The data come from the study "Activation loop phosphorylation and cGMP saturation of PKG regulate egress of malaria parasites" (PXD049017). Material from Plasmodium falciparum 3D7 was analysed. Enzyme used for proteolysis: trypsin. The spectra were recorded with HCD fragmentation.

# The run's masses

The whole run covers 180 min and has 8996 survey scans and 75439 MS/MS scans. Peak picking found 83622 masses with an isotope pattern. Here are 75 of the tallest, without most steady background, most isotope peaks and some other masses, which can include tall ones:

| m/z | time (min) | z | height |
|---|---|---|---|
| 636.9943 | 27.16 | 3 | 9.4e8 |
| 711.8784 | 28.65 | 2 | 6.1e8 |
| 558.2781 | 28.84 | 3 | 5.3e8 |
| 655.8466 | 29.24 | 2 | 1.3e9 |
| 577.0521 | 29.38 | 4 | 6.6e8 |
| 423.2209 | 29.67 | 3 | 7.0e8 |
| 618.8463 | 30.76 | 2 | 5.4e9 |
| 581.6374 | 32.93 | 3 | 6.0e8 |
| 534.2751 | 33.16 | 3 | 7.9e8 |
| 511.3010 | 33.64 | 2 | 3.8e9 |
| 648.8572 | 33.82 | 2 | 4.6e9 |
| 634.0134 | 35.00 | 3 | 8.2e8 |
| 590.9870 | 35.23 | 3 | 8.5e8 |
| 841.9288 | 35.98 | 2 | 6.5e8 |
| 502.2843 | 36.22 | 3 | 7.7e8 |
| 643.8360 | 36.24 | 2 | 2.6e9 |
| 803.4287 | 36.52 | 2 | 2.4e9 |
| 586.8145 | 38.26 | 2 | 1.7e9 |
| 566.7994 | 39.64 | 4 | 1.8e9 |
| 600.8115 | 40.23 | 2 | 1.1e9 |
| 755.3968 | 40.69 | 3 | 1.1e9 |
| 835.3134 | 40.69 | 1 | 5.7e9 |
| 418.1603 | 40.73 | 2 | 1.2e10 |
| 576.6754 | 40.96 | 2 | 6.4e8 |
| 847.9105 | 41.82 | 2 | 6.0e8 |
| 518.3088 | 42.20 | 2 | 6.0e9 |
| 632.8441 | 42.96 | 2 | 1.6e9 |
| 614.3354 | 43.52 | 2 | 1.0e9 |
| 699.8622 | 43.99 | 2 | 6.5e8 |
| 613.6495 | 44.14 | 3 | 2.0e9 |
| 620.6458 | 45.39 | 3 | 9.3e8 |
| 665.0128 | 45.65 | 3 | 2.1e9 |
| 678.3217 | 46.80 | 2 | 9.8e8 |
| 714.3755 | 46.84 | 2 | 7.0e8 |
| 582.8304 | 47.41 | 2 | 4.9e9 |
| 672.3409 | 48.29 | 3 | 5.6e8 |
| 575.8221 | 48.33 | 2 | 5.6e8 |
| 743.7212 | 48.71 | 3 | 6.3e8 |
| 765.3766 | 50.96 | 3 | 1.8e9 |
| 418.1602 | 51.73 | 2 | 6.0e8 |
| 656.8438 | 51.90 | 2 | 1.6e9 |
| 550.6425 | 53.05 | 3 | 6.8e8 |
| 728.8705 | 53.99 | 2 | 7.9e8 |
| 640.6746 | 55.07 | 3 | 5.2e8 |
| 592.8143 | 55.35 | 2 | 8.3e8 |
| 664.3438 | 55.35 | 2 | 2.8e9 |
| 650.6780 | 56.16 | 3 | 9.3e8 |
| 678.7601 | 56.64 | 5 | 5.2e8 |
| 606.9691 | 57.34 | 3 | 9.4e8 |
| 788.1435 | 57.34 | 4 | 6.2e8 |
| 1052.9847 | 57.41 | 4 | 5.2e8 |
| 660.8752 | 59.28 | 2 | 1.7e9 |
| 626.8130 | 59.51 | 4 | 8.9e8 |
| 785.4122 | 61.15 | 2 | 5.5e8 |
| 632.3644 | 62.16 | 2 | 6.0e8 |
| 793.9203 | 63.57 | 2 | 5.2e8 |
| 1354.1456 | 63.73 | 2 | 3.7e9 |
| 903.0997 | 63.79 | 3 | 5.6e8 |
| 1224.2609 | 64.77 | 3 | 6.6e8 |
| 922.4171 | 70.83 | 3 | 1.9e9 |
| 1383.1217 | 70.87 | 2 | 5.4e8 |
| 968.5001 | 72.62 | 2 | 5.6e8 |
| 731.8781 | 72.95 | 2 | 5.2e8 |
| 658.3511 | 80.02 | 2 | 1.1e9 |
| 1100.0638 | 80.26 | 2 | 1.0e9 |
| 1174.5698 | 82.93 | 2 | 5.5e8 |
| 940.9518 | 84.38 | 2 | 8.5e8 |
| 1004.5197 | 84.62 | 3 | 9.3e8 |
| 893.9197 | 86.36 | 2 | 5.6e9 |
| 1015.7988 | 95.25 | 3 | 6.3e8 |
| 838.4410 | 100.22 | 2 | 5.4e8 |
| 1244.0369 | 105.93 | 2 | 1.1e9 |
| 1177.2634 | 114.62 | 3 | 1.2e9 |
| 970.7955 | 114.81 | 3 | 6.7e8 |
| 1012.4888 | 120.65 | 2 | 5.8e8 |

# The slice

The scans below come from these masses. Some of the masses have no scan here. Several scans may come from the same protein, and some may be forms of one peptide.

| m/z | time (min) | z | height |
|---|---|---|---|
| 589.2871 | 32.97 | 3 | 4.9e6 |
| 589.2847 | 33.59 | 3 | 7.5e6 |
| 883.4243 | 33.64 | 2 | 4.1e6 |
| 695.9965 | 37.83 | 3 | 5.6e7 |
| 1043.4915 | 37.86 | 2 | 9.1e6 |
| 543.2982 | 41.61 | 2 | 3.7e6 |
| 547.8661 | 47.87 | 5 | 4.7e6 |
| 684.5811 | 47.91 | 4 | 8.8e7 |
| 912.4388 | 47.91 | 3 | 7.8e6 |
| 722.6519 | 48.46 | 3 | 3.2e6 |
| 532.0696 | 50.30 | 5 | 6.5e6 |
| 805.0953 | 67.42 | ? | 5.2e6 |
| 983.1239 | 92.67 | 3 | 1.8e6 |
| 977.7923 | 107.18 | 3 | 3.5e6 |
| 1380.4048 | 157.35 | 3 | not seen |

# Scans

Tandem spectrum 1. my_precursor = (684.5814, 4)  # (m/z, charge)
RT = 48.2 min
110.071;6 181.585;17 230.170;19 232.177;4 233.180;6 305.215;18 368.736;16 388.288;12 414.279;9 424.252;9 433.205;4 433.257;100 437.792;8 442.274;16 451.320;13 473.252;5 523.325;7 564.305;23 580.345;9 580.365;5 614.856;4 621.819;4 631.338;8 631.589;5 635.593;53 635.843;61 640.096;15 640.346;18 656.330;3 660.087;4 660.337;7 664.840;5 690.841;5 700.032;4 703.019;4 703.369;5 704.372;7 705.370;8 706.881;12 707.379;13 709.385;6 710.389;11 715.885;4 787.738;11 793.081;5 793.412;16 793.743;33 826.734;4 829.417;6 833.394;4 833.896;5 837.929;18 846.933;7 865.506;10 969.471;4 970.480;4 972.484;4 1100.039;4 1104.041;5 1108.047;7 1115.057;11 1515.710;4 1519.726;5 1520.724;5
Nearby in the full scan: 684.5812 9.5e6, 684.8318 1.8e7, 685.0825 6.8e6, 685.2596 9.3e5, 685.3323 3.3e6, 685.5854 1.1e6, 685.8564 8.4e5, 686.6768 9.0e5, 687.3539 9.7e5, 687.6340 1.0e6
Best candidate: (+304.21)-HK(+304.21)GNNS(+79.97)S(+79.97)DFDEREK(+304.21) 0.99
Fragment annotation:
451.32 → y1
580.37 → y2
368.74 → y3++
865.51 → y4
433.26 → y4++
564.31 → y6++
621.82 → y7++
442.27 → b1
437.79 → b2++
523.33 → b4++
580.35 → b5++
424.25 → y4-H2O++
656.33 → y8-H3PO4++
614.86 → b6-H3PO4++
414.28 → a1
660.09 → parent-H3PO4++++
110.07 → immonium H
305.22 → whole tag
660.34 → parent-H3PO4++++ iso1

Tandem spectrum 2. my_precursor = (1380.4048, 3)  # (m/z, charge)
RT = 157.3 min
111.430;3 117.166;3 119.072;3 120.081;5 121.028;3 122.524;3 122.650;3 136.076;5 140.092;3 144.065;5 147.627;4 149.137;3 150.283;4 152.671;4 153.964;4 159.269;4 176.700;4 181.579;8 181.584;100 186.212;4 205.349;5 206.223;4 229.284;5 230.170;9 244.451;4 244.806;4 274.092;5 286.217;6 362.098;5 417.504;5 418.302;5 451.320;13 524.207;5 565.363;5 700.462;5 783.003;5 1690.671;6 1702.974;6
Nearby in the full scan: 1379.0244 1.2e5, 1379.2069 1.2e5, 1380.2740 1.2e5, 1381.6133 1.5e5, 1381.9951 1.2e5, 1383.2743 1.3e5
Best candidate: unassigned

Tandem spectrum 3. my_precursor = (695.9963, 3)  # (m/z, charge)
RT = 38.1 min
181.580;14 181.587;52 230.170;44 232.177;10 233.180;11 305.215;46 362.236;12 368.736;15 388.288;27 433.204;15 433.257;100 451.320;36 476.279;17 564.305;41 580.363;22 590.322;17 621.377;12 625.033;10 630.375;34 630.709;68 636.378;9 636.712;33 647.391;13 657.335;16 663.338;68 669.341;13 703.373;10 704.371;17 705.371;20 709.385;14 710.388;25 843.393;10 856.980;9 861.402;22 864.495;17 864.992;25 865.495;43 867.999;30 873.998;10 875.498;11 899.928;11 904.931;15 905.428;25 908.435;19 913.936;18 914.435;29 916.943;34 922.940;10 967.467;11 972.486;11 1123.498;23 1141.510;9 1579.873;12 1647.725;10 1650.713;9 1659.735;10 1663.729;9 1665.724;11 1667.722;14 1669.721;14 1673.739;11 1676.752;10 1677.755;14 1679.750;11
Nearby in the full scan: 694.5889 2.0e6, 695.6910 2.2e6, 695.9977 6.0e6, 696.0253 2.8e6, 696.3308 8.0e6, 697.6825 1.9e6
Against scan 1, the neutral mass is about 649.33 Da lighter. Recurring here: scan 1's y1, y2, y3++, y4++ and y6++.
Best candidate: (+304.21)-GNNS(+79.97)SDFDEREK(+304.21) 0.55; alternatively (+304.21)-GNNSS(+79.97)DFDEREK(+304.21) 0.45
Localization is not certain.
Fragment annotation for the first candidate:
451.32 → y1
580.36 → y2
368.74 → y3++
433.26 → y4++
564.31 → y6++
362.24 → b1
476.28 → b2
590.32 → b3
861.40 → b6-H3PO4
1123.50 → b8-H3PO4
663.34 → parent-H3PO4+++
305.22 → whole tag

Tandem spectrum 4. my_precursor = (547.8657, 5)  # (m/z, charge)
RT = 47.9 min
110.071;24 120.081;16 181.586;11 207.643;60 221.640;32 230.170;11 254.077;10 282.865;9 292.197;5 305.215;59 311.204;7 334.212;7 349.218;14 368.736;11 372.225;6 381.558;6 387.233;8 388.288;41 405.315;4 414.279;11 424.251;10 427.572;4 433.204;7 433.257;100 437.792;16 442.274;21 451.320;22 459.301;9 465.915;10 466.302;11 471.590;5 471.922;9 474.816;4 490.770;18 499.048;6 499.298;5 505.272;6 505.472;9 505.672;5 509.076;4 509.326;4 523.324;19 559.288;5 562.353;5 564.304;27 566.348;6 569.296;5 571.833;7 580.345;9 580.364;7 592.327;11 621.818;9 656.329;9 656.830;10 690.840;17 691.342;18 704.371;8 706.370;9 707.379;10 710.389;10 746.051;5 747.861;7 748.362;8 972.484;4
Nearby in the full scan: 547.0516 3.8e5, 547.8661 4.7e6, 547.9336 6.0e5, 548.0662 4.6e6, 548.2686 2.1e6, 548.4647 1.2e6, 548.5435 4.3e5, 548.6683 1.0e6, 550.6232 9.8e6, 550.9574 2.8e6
The same neutral mass as scan 1, at another charge and at about the same time. Recurring here: scan 1's b4++, b5++, y1, y2, y3++, y4++, y6++ and y7++.
Best candidate: (+304.21)-HK(+304.21)GNNS(+79.97)S(+79.97)DFDEREK(+304.21) 0.99
Fragment annotation:
451.32 → y1
580.36 → y2
368.74 → y3++
433.26 → y4++
490.77 → y5++
564.30 → y6++
621.82 → y7++
442.27 → b1
221.64 → b1++
437.79 → b2++
292.20 → b2+++
466.30 → b3++
311.20 → b3+++
523.32 → b4++
349.22 → b4+++
580.35 → b5++
387.23 → b5+++
562.35 → y2-H2O
424.25 → y4-H2O++
656.33 → y8-H3PO4++
571.83 → b5-NH3++
414.28 → a1
110.07 → immonium H
120.08 → immonium F
305.22 → whole tag
656.83 → y8-H3PO4++ iso1

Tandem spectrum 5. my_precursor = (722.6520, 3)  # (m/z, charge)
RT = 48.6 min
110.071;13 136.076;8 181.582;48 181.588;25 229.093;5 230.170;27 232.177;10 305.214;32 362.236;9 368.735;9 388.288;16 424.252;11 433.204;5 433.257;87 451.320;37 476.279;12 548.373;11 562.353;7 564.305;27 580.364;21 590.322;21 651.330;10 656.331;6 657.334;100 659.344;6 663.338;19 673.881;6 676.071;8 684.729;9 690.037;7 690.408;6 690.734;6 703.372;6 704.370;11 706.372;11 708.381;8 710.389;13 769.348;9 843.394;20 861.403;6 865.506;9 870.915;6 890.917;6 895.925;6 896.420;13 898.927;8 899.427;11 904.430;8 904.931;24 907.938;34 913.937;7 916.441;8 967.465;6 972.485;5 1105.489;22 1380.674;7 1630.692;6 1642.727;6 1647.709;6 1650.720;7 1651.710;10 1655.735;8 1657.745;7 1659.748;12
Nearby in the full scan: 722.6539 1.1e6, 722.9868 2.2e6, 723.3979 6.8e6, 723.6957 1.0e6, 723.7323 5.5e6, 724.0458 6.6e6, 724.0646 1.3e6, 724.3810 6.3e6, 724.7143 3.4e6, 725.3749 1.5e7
Relative to scan 4, the neutral mass is about 569.36 Da lighter. Recurring here: that scan's y1, y2, y3++, y4++ and y6++.
Best candidate: (+304.21)-GNNS(+79.97)S(+79.97)DFDEREK(+304.21) 0.99
Fragment annotation:
451.32 → y1
580.36 → y2
368.74 → y3++
865.51 → y4
433.26 → y4++
564.31 → y6++
362.24 → b1
476.28 → b2
590.32 → b3
562.35 → y2-H2O
424.25 → y4-H2O++
656.33 → y8-H3PO4++
659.34 → b4-H3PO4
305.21 → whole tag

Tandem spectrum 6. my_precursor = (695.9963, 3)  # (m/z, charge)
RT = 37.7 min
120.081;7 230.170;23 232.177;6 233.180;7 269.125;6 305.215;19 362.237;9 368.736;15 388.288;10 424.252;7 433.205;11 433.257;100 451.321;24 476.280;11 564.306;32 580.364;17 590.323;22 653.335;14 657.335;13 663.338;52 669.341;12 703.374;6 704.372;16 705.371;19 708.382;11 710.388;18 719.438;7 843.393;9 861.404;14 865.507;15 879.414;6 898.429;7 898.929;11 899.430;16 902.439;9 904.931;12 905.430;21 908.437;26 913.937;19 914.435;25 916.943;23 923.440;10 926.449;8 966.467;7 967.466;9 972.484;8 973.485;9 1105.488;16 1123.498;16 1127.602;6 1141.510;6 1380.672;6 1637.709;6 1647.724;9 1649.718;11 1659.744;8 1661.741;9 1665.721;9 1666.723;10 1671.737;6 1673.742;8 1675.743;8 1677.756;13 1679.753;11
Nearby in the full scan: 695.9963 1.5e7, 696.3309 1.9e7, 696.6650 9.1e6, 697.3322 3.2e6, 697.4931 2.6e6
Compared with scan 5, the neutral mass is about 79.97 Da lighter. The peaks in common include that scan's b2, b3, y1, y2, y3++, y4, y4++ and y6++.
Best candidate: (+304.21)-GNNSS(+79.97)DFDEREK(+304.21) 0.50; alternatively (+304.21)-GNNS(+79.97)SDFDEREK(+304.21) 0.45
Localization is not certain.
Fragment annotation for the first candidate:
451.32 → y1
580.36 → y2
368.74 → y3++
865.51 → y4
433.26 → y4++
1127.60 → y6
564.31 → y6++
362.24 → b1
476.28 → b2
590.32 → b3
719.44 → y3-NH3
424.25 → y4-H2O++
861.40 → b6-H3PO4
1123.50 → b8-H3PO4
663.34 → parent-H3PO4+++
120.08 → immonium F
305.22 → whole tag

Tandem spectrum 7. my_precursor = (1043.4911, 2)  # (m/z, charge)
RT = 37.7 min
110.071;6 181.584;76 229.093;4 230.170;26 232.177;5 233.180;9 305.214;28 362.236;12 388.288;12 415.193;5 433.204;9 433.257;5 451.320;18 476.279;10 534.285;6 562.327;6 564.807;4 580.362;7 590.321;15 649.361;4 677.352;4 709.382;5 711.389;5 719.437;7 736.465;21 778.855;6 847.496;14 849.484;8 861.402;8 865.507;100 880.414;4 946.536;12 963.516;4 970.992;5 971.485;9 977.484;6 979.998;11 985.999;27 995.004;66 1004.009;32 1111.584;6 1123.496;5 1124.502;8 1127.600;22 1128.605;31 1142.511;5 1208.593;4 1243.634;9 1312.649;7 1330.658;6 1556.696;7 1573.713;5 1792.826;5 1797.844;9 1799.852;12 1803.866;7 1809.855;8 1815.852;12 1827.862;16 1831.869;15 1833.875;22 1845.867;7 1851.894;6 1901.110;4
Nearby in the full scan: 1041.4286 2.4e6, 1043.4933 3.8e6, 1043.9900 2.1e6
Against scan 5, the neutral mass is about 79.97 Da lighter. Shared peaks include that scan's b1, b2, b3, y1, y2 and y4.
Best candidate: (+304.21)-GNNSS(+79.97)DFDEREK(+304.21) 0.90; alternatively (+304.21)-GNNS(+79.97)SDFDEREK(+304.21) 0.05
Localization is not certain.
Fragment annotation for the first candidate:
451.32 → y1
580.36 → y2
736.47 → y3
865.51 → y4
1127.60 → y6
362.24 → b1
476.28 → b2
590.32 → b3
677.35 → b4
719.44 → y3-NH3
847.50 → y4-H2O
861.40 → b6-H3PO4
1123.50 → b8-H3PO4
562.33 → a3
649.36 → a4
415.19 → internal ERE
305.21 → whole tag

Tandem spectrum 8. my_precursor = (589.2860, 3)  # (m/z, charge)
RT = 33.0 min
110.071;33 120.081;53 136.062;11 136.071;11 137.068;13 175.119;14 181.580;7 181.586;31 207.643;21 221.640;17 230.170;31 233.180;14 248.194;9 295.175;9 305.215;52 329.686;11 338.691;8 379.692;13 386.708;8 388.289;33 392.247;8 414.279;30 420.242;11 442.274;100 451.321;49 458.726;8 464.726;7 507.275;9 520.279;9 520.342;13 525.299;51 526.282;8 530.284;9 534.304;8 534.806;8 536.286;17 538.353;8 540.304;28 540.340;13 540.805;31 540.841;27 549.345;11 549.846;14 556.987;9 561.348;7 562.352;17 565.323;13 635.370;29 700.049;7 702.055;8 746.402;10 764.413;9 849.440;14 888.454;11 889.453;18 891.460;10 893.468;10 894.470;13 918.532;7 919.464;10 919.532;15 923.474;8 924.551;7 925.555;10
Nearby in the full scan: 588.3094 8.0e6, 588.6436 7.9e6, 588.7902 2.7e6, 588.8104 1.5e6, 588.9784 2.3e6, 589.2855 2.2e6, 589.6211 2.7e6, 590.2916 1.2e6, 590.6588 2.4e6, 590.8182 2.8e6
Best candidate: (+304.21)-HFS(+79.97)NNEDSK(+304.21) 0.65; alternatively (+304.21)-HFSNNEDS(+79.97)K(+304.21) 0.30
Localization is not certain.
Fragment annotation for the first candidate:
451.32 → y1
538.35 → y2
442.27 → b1
221.64 → b1++
295.18 → b2++
520.34 → y2-H2O
635.37 → y3-H2O
764.41 → y4-H2O
329.69 → b3-H3PO4++
386.71 → b4-H3PO4++
414.28 → a1
561.35 → a2
110.07 → immonium H
120.08 → immonium F
305.22 → whole tag

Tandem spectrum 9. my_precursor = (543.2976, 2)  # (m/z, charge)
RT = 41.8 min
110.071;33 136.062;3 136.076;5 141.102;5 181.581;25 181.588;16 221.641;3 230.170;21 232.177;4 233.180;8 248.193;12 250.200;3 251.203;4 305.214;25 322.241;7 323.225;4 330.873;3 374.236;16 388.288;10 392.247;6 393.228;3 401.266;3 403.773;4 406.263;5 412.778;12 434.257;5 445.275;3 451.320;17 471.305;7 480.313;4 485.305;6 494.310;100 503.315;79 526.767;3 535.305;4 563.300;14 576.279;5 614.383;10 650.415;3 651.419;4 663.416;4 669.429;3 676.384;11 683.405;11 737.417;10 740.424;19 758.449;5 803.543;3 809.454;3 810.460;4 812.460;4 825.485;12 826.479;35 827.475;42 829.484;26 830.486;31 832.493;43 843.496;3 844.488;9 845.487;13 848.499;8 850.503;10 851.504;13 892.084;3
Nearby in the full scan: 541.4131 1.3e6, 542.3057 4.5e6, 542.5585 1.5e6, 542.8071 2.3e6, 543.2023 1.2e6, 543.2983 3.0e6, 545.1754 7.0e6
Best candidate: unknown

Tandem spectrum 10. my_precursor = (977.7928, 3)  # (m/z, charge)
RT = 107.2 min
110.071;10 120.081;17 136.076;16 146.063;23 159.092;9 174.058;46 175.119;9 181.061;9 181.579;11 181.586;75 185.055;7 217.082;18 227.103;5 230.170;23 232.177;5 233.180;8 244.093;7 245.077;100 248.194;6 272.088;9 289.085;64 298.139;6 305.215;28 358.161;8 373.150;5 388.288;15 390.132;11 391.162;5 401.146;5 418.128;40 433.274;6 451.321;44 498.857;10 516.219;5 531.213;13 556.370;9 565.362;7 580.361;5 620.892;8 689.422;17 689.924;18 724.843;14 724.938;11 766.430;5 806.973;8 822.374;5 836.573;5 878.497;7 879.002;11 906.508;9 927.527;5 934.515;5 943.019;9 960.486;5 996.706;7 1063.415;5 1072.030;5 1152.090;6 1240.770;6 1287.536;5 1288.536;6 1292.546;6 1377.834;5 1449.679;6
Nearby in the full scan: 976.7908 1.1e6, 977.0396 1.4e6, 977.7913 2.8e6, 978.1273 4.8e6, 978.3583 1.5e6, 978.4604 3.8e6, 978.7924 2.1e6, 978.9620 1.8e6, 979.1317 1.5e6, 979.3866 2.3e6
Best candidate: (+42.01)-MDELDSS(+79.97)FEGSYAHEDLK(+304.21)K(+304.21) 0.60; alternatively (+42.01)-MDELDS(+79.97)SFEGSYAHEDLK(+304.21)K(+304.21) 0.40
Localization is not certain.
Fragment annotation for the first candidate:
451.32 → y1
996.71 → y3
498.86 → y3++
556.37 → y4++
1240.77 → y5
620.89 → y5++
1377.83 → y6
689.42 → y6++
724.94 → y7++
878.50 → y10++
943.02 → y11++
174.06 → b1
289.09 → b2
418.13 → b3
531.21 → b4
1152.09 → y15-H3PO4++
146.06 → a1
390.13 → a3
217.08 → internal DE-CO
245.08 → internal DE
358.16 → internal DEL
110.07 → immonium H
120.08 → immonium F
136.08 → immonium Y
305.22 → whole tag
689.92 → y6++ iso1
879.00 → y10++ iso1

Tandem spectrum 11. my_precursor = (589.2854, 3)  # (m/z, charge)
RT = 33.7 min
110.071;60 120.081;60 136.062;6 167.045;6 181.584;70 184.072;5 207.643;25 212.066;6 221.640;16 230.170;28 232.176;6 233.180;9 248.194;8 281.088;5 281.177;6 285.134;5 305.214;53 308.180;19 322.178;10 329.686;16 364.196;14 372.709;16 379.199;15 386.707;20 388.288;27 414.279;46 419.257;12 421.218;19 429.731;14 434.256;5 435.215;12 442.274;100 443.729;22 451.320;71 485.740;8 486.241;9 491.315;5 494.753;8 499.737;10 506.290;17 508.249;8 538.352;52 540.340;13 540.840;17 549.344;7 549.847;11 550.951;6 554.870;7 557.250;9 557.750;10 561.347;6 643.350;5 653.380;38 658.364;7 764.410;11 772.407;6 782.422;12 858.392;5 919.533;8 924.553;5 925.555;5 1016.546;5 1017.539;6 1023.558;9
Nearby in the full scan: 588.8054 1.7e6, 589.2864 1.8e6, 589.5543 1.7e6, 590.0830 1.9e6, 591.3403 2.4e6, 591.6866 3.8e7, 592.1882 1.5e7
Best candidate: (+304.21)-HFS(+79.97)NNEDSK(+304.21) 0.99
Fragment annotation:
451.32 → y1
538.35 → y2
653.38 → y3
782.42 → y4
442.27 → b1
221.64 → b1++
764.41 → y4-H2O
658.36 → b3-H3PO4
329.69 → b3-H3PO4++
772.41 → b4-H3PO4
386.71 → b4-H3PO4++
443.73 → b5-H3PO4++
508.25 → b6-H3PO4++
414.28 → a1
561.35 → a2
110.07 → immonium H
120.08 → immonium F
305.21 → whole tag

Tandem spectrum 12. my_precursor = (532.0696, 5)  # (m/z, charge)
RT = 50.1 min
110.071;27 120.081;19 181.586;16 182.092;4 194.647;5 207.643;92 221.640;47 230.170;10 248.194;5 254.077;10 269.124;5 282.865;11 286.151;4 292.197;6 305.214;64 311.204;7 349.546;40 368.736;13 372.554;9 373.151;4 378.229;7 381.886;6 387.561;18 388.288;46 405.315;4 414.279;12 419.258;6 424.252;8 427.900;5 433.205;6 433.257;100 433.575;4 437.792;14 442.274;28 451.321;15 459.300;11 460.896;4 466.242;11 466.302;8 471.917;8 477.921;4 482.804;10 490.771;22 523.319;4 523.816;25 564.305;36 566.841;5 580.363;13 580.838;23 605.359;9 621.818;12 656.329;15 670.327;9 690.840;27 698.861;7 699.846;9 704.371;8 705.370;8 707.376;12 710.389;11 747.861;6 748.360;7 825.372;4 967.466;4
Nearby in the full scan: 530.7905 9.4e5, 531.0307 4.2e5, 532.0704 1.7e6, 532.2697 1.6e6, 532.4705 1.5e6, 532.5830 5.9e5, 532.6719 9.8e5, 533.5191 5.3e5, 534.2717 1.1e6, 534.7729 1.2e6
Against scan 4, this peptide measures about 78.98 Da lighter. Shared peaks include that scan's b3+++, y1, y2, y3++, y4++, y5++, y6++ and y7++.
Best candidate: (+304.21)-HK(+304.21)GN(+0.98)NS(+79.97)SDFDEREK(+304.21) 0.60; alternatively (+304.21)-HK(+304.21)GNN(+0.98)S(+79.97)SDFDEREK(+304.21) 0.25
Fragment annotation for the first candidate:
451.32 → y1
580.36 → y2
368.74 → y3++
433.26 → y4++
490.77 → y5++
564.31 → y6++
621.82 → y7++
442.27 → b1
221.64 → b1++
437.79 → b2++
292.20 → b2+++
466.30 → b3++
311.20 → b3+++
523.82 → b4++
349.55 → b4+++
580.84 → b5++
387.56 → b5+++
424.25 → y4-H2O++
656.33 → y8-H2O++
699.85 → y9-H3PO4++
414.28 → a1
286.15 → internal ER
605.36 → internal K(+304.21)GN(+0.98)
110.07 → immonium H
120.08 → immonium F
305.21 → whole tag

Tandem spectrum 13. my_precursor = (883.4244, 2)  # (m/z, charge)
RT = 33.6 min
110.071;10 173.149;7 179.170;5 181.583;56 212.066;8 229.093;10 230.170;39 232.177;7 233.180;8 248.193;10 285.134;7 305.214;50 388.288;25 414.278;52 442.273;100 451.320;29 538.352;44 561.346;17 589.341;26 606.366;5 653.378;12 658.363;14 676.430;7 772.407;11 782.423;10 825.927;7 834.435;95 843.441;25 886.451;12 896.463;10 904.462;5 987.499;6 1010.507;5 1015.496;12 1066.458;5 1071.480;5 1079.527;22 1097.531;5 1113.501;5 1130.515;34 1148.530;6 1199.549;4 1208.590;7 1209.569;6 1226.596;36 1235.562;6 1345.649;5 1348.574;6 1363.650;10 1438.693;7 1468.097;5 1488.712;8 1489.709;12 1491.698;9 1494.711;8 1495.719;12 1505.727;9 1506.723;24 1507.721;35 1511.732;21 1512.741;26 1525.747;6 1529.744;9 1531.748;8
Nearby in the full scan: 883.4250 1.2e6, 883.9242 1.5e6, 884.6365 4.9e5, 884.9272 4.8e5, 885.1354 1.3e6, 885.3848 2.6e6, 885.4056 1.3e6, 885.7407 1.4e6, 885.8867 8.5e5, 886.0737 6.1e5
The same neutral mass as scan 11, in a different charge state and at about the same time. Recurring here: scan 11's b1, y1, y2, y3 and y4.
Best candidate: (+304.21)-HFS(+79.97)NNEDSK(+304.21) 0.99
Fragment annotation:
451.32 → y1
538.35 → y2
653.38 → y3
782.42 → y4
896.46 → y5
1010.51 → y6
442.27 → b1
589.34 → b2
1079.53 → y7-H3PO4
1226.60 → y8-H3PO4
658.36 → b3-H3PO4
772.41 → b4-H3PO4
886.45 → b5-H3PO4
1015.50 → b6-H3PO4
1130.52 → b7-H3PO4
414.28 → a1
561.35 → a2
834.44 → parent-H3PO4++
229.09 → internal NN
110.07 → immonium H
305.21 → whole tag

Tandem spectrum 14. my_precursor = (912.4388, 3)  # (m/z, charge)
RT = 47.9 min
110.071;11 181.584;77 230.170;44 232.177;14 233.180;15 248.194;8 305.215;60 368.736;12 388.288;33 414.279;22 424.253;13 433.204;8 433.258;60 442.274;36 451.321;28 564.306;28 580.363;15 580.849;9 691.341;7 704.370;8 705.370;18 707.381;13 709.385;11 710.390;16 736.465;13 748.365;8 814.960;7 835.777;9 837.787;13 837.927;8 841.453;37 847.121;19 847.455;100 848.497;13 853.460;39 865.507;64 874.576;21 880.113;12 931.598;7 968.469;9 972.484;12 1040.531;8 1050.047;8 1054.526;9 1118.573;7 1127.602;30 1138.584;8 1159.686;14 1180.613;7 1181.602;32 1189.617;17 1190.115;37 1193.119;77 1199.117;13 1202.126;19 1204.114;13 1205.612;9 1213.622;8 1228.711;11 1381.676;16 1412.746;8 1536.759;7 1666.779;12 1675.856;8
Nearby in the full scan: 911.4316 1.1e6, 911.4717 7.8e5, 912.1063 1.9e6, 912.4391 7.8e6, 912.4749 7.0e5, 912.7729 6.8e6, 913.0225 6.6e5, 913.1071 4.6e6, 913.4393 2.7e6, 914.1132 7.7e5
Same neutral mass as scan 1, in a different charge state and at about the same time. The peaks in common include scan 1's b1, y1, y2, y3++, y4, y4++ and y6++.
Best candidate: (+304.21)-HK(+304.21)GNNS(+79.97)S(+79.97)DFDEREK(+304.21) 0.99
Fragment annotation:
451.32 → y1
580.36 → y2
736.47 → y3
368.74 → y3++
865.51 → y4
433.26 → y4++
1127.60 → y6
564.31 → y6++
442.27 → b1
874.58 → b2
931.60 → b3
1159.69 → b5
424.25 → y4-H2O++
1228.71 → b6-H3PO4
414.28 → a1
110.07 → immonium H
305.22 → whole tag

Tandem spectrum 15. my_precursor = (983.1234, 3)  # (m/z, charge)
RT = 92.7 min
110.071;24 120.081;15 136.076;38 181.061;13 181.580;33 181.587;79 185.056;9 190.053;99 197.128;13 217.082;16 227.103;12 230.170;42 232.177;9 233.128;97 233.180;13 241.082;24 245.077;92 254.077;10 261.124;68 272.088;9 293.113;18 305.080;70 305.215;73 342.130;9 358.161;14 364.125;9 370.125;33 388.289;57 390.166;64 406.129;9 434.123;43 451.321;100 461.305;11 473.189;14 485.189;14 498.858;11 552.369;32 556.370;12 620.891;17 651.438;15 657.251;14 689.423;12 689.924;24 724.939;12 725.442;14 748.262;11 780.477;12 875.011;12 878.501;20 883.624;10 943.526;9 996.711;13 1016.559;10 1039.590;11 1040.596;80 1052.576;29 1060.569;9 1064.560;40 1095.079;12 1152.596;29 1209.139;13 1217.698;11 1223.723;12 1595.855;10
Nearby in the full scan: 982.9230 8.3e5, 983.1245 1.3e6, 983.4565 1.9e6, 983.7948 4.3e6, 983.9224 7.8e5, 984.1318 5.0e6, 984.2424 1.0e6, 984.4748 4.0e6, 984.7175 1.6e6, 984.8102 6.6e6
Best candidate: (+42.01)-M(+15.99)DELDS(+79.97)SFEGSYAHEDLK(+304.21)K(+304.21) 0.55; alternatively (+42.01)-M(+15.99)DELDSS(+79.97)FEGSYAHEDLK(+304.21)K(+304.21) 0.40
Localization is not certain.
Fragment annotation for the first candidate:
451.32 → y1
883.62 → y2
996.71 → y3
498.86 → y3++
556.37 → y4++
620.89 → y5++
689.42 → y6++
724.94 → y7++
878.50 → y10++
1016.56 → y12++
190.05 → b1
305.08 → b2
434.12 → b3
241.08 → b2-CH4SO
370.13 → b3-CH4SO
406.13 → a3
358.16 → internal DEL
473.19 → internal DELD
110.07 → immonium H
120.08 → immonium F
136.08 → immonium Y
305.22 → whole tag
725.44 → y7++ iso1

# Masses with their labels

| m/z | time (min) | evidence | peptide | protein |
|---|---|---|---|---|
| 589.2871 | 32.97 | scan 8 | (+304.21)-HFS(+79.97)NNEDSK(+304.21) (site uncertain) | Proteasome activator 28 subunit beta, putative (Q8I374) |
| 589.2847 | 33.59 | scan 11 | (+304.21)-HFS(+79.97)NNEDSK(+304.21) | Proteasome activator 28 subunit beta, putative (Q8I374) |
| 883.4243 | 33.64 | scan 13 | (+304.21)-HFS(+79.97)NNEDSK(+304.21) | Proteasome activator 28 subunit beta, putative (Q8I374) |
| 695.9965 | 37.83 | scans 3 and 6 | (+304.21)-GNNS(+79.97)SDFDEREK(+304.21) (site uncertain) | Proteasome activator 28 subunit beta, putative (Q8I374) |
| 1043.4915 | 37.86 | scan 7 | (+304.21)-GNNSS(+79.97)DFDEREK(+304.21) (site uncertain) | Proteasome activator 28 subunit beta, putative (Q8I374) |
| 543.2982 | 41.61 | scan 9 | no label | - |
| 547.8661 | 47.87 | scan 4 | (+304.21)-HK(+304.21)GNNS(+79.97)S(+79.97)DFDEREK(+304.21) | Proteasome activator 28 subunit beta, putative (Q8I374) |
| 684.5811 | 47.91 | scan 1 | (+304.21)-HK(+304.21)GNNS(+79.97)S(+79.97)DFDEREK(+304.21) | Proteasome activator 28 subunit beta, putative (Q8I374) |
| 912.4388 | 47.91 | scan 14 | (+304.21)-HK(+304.21)GNNS(+79.97)S(+79.97)DFDEREK(+304.21) | Proteasome activator 28 subunit beta, putative (Q8I374) |
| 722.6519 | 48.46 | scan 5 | (+304.21)-GNNS(+79.97)S(+79.97)DFDEREK(+304.21) | Proteasome activator 28 subunit beta, putative (Q8I374) |
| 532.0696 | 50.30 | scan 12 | (+304.21)-HK(+304.21)GN(+0.98)NS(+79.97)SDFDEREK(+304.21) (uncertain) | Proteasome activator 28 subunit beta, putative (Q8I374) |
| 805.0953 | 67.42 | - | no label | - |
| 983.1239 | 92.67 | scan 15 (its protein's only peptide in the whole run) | (+42.01)-M(+15.99)DELDS(+79.97)SFEGSYAHEDLK(+304.21)K(+304.21) (site uncertain) | ATP-dependent (S)-NAD(P)H-hydrate dehydratase (Q8IHS6) (rests on one peptide) |
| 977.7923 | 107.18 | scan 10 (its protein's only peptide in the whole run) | (+42.01)-MDELDSS(+79.97)FEGSYAHEDLK(+304.21)K(+304.21) (site uncertain) | ATP-dependent (S)-NAD(P)H-hydrate dehydratase (Q8IHS6) (rests on one peptide) |
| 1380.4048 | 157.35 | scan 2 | no label | - |

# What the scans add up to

- Scans 1, 3, 4, 5, 6, 7, 8, 11, 12, 13 and 14: 3 peptides of Proteasome activator 28 subunit beta, putative (PF3D7_0907700, Q8I374). These scans cover residues 87-100 and 111-119 of its 279 residues.